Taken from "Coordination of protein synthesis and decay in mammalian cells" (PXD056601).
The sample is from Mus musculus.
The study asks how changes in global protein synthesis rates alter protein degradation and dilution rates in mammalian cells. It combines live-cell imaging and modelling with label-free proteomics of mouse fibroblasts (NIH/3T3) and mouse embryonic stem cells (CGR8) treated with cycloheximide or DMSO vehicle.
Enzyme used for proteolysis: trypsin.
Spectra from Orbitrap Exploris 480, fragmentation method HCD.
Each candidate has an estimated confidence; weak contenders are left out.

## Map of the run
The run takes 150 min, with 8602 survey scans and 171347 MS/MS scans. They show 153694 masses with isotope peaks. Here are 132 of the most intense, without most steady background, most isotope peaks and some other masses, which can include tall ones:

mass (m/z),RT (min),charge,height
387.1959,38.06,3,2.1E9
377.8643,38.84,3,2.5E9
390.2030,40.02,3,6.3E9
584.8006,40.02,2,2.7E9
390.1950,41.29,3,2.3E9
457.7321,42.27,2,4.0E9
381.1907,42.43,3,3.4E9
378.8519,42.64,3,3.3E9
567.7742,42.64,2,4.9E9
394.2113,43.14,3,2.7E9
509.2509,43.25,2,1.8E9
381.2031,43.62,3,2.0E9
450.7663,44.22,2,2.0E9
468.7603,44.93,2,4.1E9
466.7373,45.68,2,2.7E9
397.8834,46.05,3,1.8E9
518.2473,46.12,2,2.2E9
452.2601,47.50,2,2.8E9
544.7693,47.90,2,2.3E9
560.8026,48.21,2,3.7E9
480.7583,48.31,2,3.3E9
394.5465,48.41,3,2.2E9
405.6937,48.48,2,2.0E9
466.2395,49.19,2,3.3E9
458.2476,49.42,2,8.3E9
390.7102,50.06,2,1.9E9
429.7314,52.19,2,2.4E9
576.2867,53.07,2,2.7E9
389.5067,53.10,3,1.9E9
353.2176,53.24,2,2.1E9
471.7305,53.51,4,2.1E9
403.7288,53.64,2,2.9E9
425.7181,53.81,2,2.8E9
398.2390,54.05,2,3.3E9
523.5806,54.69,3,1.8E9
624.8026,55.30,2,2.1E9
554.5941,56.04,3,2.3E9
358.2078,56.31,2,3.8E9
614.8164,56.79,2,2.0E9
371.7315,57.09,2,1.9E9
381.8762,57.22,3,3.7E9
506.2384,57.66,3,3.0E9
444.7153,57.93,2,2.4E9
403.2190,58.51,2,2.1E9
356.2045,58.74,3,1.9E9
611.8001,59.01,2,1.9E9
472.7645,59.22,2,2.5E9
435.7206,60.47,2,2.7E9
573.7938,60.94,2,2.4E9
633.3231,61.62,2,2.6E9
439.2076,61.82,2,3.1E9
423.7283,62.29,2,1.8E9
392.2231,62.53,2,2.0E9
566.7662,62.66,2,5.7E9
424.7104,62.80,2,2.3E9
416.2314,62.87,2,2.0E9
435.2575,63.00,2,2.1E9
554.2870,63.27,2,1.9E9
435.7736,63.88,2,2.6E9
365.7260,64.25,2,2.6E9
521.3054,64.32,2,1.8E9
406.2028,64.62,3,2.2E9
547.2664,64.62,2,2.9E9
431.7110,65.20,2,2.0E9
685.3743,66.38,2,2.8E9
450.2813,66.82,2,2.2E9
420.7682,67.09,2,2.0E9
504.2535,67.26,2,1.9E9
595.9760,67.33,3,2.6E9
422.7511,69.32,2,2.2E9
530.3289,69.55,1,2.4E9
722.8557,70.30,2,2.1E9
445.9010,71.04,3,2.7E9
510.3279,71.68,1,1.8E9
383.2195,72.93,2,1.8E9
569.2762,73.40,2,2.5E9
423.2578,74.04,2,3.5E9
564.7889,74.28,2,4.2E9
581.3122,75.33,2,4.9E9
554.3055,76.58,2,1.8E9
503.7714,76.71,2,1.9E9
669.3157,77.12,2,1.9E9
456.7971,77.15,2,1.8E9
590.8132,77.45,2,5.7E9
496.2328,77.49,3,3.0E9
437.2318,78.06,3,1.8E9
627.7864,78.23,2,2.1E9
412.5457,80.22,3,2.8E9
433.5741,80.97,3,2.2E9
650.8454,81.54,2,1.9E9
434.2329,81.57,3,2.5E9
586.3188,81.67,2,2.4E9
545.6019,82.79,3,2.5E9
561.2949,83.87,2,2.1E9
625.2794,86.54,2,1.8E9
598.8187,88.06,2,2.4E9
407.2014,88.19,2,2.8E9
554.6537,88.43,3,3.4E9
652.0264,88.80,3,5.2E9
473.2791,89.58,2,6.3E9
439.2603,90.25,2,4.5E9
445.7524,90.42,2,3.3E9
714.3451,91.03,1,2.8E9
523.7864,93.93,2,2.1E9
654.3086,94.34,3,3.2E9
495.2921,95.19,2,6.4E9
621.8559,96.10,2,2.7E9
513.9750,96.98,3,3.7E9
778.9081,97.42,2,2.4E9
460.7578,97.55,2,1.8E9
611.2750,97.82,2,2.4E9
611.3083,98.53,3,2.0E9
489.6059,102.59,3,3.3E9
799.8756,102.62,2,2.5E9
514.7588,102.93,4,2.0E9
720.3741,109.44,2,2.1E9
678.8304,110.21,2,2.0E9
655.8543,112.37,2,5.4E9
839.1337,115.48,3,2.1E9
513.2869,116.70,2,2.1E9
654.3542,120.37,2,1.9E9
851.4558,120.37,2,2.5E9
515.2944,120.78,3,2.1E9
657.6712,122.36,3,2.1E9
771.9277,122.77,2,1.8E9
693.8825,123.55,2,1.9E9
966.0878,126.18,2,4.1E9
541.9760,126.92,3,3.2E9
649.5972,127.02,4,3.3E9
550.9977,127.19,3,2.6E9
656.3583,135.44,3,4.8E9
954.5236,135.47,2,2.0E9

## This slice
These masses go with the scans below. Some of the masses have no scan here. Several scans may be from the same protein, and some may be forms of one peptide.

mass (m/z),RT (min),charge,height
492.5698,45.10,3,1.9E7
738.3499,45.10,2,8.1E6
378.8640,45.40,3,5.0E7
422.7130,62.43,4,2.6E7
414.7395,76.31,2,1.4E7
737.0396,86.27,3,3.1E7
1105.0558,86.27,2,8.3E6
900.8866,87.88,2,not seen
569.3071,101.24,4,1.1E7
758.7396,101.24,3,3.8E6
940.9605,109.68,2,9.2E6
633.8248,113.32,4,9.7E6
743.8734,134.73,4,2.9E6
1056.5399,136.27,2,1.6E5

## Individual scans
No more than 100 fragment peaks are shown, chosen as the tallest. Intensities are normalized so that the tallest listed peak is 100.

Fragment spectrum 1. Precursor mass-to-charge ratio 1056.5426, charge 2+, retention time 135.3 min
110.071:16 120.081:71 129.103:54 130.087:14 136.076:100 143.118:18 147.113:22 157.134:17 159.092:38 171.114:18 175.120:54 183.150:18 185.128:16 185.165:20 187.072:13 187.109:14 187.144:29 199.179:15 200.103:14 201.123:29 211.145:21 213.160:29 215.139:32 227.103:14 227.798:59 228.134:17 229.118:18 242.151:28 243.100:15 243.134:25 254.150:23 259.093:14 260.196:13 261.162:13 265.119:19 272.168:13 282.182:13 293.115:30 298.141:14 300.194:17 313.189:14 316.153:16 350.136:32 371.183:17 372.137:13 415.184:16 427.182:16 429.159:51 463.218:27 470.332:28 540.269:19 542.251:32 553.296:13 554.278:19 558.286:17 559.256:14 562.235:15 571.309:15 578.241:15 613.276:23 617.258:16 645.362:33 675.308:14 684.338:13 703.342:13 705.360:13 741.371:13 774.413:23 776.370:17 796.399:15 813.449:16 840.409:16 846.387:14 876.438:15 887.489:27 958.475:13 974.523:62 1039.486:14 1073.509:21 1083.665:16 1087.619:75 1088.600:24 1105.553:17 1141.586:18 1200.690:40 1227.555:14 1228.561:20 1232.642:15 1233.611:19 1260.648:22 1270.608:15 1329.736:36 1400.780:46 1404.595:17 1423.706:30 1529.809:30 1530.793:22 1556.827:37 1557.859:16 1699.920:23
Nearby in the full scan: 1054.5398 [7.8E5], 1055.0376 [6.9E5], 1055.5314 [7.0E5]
Peak assignments:
y1	175.120
y7	876.438
y9	1088.600
y11	1260.648
y12	1423.706
b3	350.136
b4	463.218
b10-H2O	1105.553
F immonium	120.081
Y immonium	136.076
First choice: SDFLLIYGDVISNINIC(+57.02)R
Posterior probability: 90%

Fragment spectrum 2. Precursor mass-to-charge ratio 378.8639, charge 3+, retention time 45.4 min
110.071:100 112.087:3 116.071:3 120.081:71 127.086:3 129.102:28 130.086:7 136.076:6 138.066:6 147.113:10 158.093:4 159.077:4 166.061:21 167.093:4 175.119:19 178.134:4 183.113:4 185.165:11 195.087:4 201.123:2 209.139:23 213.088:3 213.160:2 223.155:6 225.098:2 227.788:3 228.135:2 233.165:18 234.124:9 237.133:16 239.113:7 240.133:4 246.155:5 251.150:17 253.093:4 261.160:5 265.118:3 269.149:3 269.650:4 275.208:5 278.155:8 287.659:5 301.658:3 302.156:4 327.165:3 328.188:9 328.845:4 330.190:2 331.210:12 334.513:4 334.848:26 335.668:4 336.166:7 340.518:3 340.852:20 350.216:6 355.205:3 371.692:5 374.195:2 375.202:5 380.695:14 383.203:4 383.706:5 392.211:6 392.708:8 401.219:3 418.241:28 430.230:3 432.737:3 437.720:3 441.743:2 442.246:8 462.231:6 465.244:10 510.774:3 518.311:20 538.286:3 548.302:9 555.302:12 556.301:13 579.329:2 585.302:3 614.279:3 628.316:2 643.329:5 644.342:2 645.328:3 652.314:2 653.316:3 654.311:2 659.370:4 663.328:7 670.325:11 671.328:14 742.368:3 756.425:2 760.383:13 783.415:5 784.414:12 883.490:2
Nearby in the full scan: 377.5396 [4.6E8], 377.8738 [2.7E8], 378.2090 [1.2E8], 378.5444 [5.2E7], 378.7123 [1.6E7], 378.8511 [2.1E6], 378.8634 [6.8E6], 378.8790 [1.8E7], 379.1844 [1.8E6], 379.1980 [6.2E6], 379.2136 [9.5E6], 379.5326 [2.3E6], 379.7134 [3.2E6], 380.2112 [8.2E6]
Peak assignments:
y1	147.113
y2	275.208
y5	548.302
y6	663.328
y7	760.383
y7++	380.695
y8++	437.720
b2	261.160
b3	375.202
y1-H2O	129.102
y1-NH3	130.086
y6-H2O	645.328
y7-H2O	742.368
y7-H2O++	371.692
a2	233.165
internal PDGSEK	614.279
F immonium	120.081
First choice: FLNPDGSEKK
Posterior probability: 99%
Looks chimeric with: IHVIDHSGVR, charge 3, m/z 378.21; its peaks: y1 175.119, b2 251.150, y3 331.210, b3 350.216, y4 418.241, y5 555.302, y6 670.325, y7 783.415

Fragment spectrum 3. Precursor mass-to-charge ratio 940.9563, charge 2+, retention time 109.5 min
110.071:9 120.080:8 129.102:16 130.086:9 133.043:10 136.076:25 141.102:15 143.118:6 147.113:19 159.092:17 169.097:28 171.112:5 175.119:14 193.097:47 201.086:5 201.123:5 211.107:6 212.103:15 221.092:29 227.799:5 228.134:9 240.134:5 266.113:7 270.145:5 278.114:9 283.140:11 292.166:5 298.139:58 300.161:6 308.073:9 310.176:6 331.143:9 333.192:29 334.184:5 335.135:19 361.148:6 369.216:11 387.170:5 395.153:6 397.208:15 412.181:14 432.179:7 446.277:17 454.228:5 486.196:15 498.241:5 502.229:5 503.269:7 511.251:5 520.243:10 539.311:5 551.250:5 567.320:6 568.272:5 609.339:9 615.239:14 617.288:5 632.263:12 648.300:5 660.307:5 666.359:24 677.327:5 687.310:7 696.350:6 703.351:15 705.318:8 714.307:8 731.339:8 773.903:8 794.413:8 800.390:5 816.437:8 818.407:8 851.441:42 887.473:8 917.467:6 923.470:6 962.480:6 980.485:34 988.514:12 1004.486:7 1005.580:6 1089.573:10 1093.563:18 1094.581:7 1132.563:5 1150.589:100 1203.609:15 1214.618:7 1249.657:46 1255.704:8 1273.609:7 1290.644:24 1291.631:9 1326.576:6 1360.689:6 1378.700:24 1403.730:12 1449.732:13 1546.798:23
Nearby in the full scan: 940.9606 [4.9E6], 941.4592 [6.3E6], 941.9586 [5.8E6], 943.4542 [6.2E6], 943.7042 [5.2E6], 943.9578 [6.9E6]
Peak assignments:
y1	147.113
y2	333.192
y3	446.277
y4	609.339
y5	666.359
y6	794.413
y7	851.441
y8	980.485
y9	1093.563
y10	1150.589
y11	1249.657
y12	1378.700
y13	1449.732
y14	1546.798
y14++	773.903
b2	221.092
b3	335.135
b6	632.263
b7	731.339
y1-H2O	129.102
y1-NH3	130.086
y8-H2O	962.480
y10-H2O	1132.563
y12-H2O	1360.689
b5-NH3	486.196
b6-NH3	615.239
b7-NH3	714.307
a2	193.097
internal PA-CO	141.102
internal PA	169.097
internal AE	201.086
internal NP	212.103
internal YN	278.114
internal NPA	283.140
internal PAE	298.139
internal PAEV	397.208
internal NPAE	412.181
internal PAEVG	454.228
Y immonium	136.076
W immonium	159.092
First choice: GYNPAEVGLEGQGYLWK
Posterior probability: 90%
Looks chimeric with: AVC(+57.02)M(+15.99)LSNTTAIAEAWAR, charge 2, m/z 940.95; its peaks: b2 171.112, y1 175.119, b3 331.143, y4 503.269, y6 703.351, y7 816.437, y8 887.473, y9 988.514, y10 1089.573, y11 1203.609, y12 1290.644, y13 1403.730

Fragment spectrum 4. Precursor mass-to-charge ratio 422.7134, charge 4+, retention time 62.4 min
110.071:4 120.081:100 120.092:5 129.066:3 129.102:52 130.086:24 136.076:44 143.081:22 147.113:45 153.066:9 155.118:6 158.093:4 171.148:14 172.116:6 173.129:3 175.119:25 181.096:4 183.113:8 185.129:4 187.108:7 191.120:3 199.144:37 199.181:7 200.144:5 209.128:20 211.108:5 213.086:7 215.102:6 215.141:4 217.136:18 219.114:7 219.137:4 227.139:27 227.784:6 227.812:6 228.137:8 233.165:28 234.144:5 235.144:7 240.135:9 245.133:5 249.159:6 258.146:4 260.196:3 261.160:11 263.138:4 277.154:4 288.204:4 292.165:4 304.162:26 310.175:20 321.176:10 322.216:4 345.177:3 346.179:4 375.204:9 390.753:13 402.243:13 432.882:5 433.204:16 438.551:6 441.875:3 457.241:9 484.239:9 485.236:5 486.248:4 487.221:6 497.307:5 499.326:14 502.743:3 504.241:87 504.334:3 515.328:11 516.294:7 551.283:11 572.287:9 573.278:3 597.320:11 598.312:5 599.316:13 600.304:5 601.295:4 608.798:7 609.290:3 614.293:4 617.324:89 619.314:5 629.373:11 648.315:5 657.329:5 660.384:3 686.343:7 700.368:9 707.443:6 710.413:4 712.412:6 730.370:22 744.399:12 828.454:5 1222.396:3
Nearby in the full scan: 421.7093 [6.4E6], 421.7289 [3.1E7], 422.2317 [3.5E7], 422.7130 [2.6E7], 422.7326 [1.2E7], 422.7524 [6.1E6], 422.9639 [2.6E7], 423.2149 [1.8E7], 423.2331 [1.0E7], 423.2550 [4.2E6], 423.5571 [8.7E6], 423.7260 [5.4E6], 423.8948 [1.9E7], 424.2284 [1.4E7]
Against scan 2, the neutral mass is about 553.25 Da heavier. Shared peaks include scan 2's b2, b3 and y1. Shifted by that mass, divided by the ion's charge: that scan's y2 to 828.454 (y6 here), y7++ to 657.329 (y11++ here).
Peak assignments:
y1	147.113
y2	310.175
y3	457.241
y5	700.368
y6	828.454
y9++	551.283
y10++	608.798
y11++	657.329
y11+++	438.551
b2	261.160
b3	375.204
y1-H2O	129.102
y1-NH3	130.086
y2-H2O	292.165
y11-H2O++	648.315
a2	233.165
internal SEK	345.177
F immonium	120.081
Y immonium	136.076
First choice: FLNPDGSEKKDFYK
Posterior probability: 99%

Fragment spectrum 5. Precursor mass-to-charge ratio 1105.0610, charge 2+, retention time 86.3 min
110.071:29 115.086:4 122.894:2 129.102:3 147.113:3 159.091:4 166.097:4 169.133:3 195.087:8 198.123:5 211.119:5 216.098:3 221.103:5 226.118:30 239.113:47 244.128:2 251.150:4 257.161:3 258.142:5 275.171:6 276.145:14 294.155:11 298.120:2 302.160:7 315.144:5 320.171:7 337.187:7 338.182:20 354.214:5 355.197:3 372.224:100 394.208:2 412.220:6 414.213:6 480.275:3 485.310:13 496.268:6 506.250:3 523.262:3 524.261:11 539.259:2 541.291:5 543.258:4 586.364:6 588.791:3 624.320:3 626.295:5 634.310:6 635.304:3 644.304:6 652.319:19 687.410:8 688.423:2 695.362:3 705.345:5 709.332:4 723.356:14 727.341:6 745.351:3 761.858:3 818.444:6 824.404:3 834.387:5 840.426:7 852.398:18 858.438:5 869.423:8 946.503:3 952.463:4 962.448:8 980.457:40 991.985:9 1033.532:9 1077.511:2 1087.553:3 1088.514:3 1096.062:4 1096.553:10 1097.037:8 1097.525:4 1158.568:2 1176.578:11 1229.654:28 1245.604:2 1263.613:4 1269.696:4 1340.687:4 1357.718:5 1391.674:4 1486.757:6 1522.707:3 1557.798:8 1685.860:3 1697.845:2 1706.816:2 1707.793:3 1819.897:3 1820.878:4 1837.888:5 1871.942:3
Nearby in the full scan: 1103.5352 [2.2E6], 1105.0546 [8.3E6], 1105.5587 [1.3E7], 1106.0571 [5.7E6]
Peak assignments:
y1	147.113
y2	275.171
y3	372.224
y4	485.310
y7	818.444
y8	946.503
y9	1033.532
y11	1229.654
y12	1357.718
y13	1486.757
y14	1557.798
y15	1685.860
y16	1871.942
b2	239.113
b3	338.182
b4	524.261
b5	652.319
b6	723.356
b7	852.398
b8	980.457
b9	1077.511
b9++	539.259
b10	1176.578
b10++	588.791
b11	1263.613
b12	1391.674
b13	1522.707
b13++	761.858
b16	1837.888
y1-H2O	129.102
y2-H2O	257.161
y2-NH3	258.142
y3-H2O	354.214
y3-NH3	355.197
y12-NH3	1340.687
b2-H2O	221.103
b3-H2O	320.171
b4-H2O	506.250
b5-H2O	634.310
b6-H2O	705.345
b7-H2O	834.387
b8-H2O	962.448
b10-H2O	1158.568
b11-H2O	1245.604
a2	211.119
a4	496.268
a5	624.320
a6	695.362
a7	824.404
a8	952.463
p-NH3++	1096.553
internal QP-CO	198.123
internal SQ	216.098
internal QP	226.118
internal WQ	315.144
internal QPVS	412.220
internal VWQ	414.213
internal PVSQM	543.258
internal PVSQMT	644.304
H immonium	110.071
W immonium	159.091
First choice: HTVWQAEQPVSQMTTLPQK
Posterior probability: 99%

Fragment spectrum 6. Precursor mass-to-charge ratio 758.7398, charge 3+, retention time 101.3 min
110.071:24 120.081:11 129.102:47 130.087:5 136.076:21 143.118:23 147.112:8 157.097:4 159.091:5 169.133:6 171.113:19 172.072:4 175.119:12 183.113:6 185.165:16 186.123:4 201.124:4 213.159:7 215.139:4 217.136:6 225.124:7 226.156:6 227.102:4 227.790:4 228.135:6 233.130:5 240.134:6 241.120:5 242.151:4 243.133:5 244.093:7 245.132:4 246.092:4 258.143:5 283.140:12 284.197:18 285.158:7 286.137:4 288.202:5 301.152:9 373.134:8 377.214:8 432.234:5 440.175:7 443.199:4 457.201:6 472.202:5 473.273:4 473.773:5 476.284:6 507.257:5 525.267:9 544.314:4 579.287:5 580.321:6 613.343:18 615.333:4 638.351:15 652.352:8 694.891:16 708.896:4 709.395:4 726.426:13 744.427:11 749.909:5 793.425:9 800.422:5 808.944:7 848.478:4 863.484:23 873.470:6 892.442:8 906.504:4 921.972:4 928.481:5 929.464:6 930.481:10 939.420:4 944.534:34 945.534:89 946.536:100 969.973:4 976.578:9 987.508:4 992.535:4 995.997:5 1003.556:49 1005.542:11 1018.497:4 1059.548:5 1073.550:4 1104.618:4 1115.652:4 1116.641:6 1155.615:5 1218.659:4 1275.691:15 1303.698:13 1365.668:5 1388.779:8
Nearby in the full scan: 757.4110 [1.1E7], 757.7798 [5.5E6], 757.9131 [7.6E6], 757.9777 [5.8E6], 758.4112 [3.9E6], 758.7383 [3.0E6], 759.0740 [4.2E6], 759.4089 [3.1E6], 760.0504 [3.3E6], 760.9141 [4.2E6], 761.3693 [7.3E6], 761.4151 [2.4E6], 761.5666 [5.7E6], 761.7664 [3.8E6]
Peak assignments:
y1	175.119
y3	377.214
y4	476.284
y5	613.343
y6	726.426
y7	863.484
y8	976.578
y9	1104.618
y10	1218.659
y11	1275.691
y11++	638.351
y12	1388.779
y12++	694.891
y13++	744.427
y14++	808.944
y15++	873.470
y16++	930.481
y17++	995.997
b2	171.113
b3	284.197
y6-NH3	709.395
y14-NH3++	800.422
y16-NH3++	921.972
y17-NH3++	987.508
a2	143.118
internal LGN	285.158
internal NEE	373.134
internal NEEV	472.202
H immonium	110.071
First choice: GILMNEEVLGNQIHLHVTTR
Posterior probability: 99%

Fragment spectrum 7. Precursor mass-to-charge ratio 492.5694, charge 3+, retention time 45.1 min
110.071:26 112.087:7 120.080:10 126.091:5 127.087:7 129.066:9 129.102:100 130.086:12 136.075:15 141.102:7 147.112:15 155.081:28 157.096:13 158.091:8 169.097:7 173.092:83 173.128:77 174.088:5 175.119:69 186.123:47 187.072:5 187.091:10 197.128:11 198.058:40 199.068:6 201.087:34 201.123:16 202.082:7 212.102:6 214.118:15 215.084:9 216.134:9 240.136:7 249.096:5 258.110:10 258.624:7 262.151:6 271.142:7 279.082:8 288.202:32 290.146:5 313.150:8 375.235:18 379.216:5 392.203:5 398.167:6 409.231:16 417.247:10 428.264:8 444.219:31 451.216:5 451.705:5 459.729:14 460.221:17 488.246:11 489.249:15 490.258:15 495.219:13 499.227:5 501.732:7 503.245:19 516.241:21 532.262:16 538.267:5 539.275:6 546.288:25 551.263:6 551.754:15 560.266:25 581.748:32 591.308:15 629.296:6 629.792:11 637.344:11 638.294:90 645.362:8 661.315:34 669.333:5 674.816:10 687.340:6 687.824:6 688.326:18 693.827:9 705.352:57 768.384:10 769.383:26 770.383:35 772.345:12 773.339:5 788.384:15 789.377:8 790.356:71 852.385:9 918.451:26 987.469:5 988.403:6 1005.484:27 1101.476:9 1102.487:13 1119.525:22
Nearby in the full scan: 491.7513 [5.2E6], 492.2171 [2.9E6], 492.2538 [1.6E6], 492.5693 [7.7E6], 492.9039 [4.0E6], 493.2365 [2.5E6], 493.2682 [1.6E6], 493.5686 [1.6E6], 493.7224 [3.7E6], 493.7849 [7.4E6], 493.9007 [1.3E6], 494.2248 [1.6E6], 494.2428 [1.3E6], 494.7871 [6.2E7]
Peak assignments:
y1	175.119
y2	288.202
y3	417.247
y4	546.288
y5	661.315
y6	790.356
y7	918.451
y7++	459.729
y8	1005.484
y8++	503.245
y9	1119.525
y9++	560.266
b2	201.087
b3	258.110
y1-NH3	158.091
y6-H2O	772.345
y7-NH3++	451.216
y8-H2O	987.469
y9-H2O++	551.263
y9-NH3++	551.754
y11-NH3++	629.792
y12-H2O++	693.827
a2	173.092
internal GVN	271.142
R-NH3 immonium	112.087
First choice: AEGVNSKEDEELR
Posterior probability: 99%
Looks chimeric with: MM(+15.99)NTDLSR, charge 2, m/z 492.22; its peaks: y2 262.151, b2 279.082, y3 375.235, y4 490.258, y5 591.308, y6 705.352, y7 852.385

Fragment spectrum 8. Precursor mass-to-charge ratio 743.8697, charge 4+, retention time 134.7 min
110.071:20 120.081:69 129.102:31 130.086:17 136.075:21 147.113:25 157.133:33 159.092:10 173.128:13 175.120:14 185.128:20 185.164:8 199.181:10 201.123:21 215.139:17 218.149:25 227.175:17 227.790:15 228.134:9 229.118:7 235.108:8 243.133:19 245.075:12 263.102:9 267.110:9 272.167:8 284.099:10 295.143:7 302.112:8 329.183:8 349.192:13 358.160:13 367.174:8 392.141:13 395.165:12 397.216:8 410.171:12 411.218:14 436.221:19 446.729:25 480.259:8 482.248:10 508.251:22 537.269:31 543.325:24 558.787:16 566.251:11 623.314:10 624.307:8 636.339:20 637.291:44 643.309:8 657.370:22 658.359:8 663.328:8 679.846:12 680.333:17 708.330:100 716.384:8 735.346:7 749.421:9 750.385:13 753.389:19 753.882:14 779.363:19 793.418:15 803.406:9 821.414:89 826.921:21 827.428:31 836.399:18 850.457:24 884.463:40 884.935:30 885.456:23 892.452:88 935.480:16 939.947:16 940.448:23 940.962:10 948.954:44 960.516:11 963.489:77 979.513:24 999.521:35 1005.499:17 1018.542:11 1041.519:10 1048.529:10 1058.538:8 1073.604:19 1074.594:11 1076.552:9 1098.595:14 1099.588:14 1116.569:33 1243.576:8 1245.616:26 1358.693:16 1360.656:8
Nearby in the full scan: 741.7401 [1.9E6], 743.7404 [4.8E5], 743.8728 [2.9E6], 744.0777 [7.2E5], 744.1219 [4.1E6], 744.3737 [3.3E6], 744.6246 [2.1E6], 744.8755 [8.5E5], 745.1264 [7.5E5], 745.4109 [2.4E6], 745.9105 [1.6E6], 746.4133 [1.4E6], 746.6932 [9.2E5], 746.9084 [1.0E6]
Peak assignments:
y1	147.113
y2	218.149
y3	349.192
y4	436.221
y5	537.269
y6	636.339
y7	749.421
y9	979.513
y10	1116.569
y10++	558.787
y11	1245.616
y11++	623.314
y12	1358.693
y12++	679.846
y13++	753.389
y14++	826.921
y16++	948.954
y17++	1005.499
b4	395.165
b5	508.251
b6	637.291
b7	708.330
b8	821.414
b9	892.452
b9++	446.729
b10	963.489
b10++	482.248
y1-H2O	129.102
y1-NH3	130.086
y2-NH3	201.123
y16-H2O++	939.947
y16-NH3++	940.448
b8-H2O	803.406
a4	367.174
a5	480.259
a7	680.333
a8	793.418
internal AL-CO	157.133
internal AL	185.128
internal TL	215.139
internal DF-CO	235.108
internal LE	243.133
internal ED	245.075
internal DF	263.102
internal EH	267.110
internal FF	295.143
internal IED	358.160
internal DFF	410.171
H immonium	110.071
F immonium	120.081
y14++ M+1	827.428
First choice: AADHLEALAAIEDFFLEHETLVTSMAK
Posterior probability: 99%
Looks chimeric with: LLLEVSYEAIVDGGINPASLR, charge 3, m/z 743.74; its peaks: y1 175.120, b2 227.175, y5 543.325, y6 657.370, y10 999.521, b9 1018.542, y11 1098.595

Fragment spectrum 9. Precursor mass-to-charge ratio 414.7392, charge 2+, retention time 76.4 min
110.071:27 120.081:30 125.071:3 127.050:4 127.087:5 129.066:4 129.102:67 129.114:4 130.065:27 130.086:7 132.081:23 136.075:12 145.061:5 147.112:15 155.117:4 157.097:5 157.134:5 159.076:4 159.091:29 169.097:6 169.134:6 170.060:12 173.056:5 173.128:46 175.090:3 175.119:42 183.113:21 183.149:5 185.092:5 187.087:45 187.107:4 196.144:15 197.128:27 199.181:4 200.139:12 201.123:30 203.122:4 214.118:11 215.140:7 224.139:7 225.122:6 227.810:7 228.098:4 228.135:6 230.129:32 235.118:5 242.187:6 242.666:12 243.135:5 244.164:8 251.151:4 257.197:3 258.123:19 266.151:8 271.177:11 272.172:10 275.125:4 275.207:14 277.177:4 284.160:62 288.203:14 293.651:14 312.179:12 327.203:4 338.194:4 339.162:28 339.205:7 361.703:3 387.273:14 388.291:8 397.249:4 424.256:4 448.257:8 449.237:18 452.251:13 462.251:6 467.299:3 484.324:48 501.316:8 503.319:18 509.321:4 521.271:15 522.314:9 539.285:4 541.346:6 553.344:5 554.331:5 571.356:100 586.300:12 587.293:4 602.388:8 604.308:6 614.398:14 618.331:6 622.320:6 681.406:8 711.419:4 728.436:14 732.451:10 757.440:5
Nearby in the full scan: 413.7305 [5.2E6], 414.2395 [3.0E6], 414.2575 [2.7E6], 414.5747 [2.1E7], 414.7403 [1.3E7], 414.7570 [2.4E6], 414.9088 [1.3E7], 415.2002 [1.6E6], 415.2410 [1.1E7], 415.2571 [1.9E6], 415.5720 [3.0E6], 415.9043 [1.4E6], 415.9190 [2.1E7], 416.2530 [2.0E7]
Peak assignments:
y1	175.119
y2	288.203
y3	387.273
y4	484.324
y4++	242.666
y5	571.356
y6	757.440
b2	258.123
y2-NH3	271.177
y4-NH3	467.299
y5-H2O	553.344
y5-NH3	554.331
y5-H2O++	277.177
a2	230.129
internal SPV-H2O	266.151
internal SPV	284.160
R immonium	129.114
W immonium	159.091
First choice: AWSPVLR
Posterior probability: 99%

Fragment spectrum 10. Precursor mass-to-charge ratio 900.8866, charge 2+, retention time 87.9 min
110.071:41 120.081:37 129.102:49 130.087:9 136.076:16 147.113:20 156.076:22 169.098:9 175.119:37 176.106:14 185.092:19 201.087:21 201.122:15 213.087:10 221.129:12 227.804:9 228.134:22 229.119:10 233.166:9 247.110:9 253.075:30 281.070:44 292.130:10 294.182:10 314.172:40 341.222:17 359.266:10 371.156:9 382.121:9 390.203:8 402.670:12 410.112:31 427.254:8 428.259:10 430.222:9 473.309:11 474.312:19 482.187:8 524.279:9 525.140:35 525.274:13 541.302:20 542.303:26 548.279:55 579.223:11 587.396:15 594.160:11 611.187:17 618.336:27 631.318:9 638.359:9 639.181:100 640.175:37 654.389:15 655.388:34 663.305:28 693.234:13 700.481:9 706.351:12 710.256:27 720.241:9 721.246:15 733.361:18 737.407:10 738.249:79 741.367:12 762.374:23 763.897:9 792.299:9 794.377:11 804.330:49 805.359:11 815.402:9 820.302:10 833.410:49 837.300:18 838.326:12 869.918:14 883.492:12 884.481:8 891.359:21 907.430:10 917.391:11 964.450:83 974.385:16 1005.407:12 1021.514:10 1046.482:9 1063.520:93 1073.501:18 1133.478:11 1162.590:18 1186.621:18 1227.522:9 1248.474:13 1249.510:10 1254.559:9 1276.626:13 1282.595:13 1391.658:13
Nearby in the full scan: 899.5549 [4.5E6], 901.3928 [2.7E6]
Peak assignments:
y1	175.119
y5	548.279
y6	663.305
y7	762.374
y8	833.410
y9	964.450
y10	1063.520
y11	1162.590
y12	1276.626
y13	1391.658
b2	281.070
b3	410.112
b4	525.140
b5	639.181
b6	738.249
y8-H2O	815.402
b6-H2O	720.241
a2	253.075
a3	382.121
a5	611.187
a6	710.256
H immonium	110.071
First choice: C(+39.99)HEDNVVMAVDSATNR
Posterior probability: 75%
Other candidates: other (prob. 25%)

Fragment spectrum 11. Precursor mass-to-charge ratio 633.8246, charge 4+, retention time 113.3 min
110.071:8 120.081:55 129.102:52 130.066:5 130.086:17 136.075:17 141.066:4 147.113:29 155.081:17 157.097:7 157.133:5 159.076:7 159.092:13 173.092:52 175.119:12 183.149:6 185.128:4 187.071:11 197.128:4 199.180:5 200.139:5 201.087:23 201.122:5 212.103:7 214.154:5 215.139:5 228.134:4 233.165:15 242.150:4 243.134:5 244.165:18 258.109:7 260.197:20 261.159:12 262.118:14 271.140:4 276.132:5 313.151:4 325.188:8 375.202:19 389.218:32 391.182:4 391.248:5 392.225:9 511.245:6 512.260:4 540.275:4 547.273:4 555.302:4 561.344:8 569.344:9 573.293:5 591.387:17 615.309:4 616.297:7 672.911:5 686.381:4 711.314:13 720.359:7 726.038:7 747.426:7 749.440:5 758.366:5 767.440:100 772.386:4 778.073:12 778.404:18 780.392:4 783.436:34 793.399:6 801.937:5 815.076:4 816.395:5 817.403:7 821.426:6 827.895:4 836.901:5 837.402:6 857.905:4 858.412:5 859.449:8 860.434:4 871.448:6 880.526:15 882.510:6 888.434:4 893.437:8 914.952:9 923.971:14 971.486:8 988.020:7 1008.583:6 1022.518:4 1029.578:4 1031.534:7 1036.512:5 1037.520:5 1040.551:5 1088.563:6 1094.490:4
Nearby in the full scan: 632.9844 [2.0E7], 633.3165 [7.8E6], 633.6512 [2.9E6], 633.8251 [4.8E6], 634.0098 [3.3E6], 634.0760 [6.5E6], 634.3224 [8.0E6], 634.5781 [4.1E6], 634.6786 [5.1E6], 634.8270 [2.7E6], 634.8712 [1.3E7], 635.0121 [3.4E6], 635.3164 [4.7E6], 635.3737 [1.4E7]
Against scan 7, the neutral mass is about 1056.58 Da heavier. Shared peaks include scan 7's b2 and b3. Shifted by that mass, divided by the ion's charge: that scan's y7++ to 988.020 (y16++ here), y8++ to 1031.534 (y17++ here), y9++ to 1088.563 (y18++ here).
Peak assignments:
y1	147.113
y2	260.197
y5	561.344
y6	747.426
y13++	801.937
y14++	859.449
y15++	923.971
y16++	988.020
y17++	1031.534
y18++	1088.563
y18+++	726.038
y20+++	778.073
b2	201.087
b3	258.109
b15++	836.901
b16++	893.437
b20+++	758.366
y1-H2O	129.102
y1-NH3	130.086
a2	173.092
internal GVN	271.140
W immonium	159.092
y20+++ M+1	778.404
b15++ M+1	837.402
First choice: AEGVNSKEDEELRQSLWGLMIK
Posterior probability: 99%

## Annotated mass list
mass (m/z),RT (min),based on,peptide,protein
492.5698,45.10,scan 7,AEGVNSKEDEELR,Eif2b5
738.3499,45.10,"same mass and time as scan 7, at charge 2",AEGVNSKEDEELR,Eif2b5
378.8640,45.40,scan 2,FLNPDGSEKK,Ptgis
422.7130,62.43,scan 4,FLNPDGSEKKDFYK,Ptgis
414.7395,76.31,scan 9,AWSPVLR,Eif2b5
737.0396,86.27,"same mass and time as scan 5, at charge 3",HTVWQAEQPVSQMTTLPQK,Ptgis
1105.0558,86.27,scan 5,HTVWQAEQPVSQMTTLPQK,Ptgis
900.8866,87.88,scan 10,C(+39.99)HEDNVVMAVDSATNR (uncertain),"Eif2b5, if the peptide is right"
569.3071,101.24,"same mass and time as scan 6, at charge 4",GILMNEEVLGNQIHLHVTTR,Eif2b5
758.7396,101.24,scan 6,GILMNEEVLGNQIHLHVTTR,Eif2b5
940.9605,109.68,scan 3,GYNPAEVGLEGQGYLWK,Eif2b5
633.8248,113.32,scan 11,AEGVNSKEDEELRQSLWGLMIK,Eif2b5
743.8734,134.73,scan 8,AADHLEALAAIEDFFLEHETLVTSMAK,Eif2b5
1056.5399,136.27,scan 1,SDFLLIYGDVISNINIC(+57.02)R,Eif2b5

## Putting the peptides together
- Scans 1, 3, 6, 7, 8, 9 and 11: 7 peptides of Translation initiation factor eIF2B subunit epsilon (Eif2b5, Q8CHW4). These scans cover residues 142-159, 271-290, 478-516, 623-629 and 635-661 of its 717 residues. Scan 10 may belong here too.
- Scans 2, 4 and 5: 3 peptides of Prostacyclin synthase (Ptgis, O35074). These scans cover residues 316-334 and 410-423 of its 501 residues.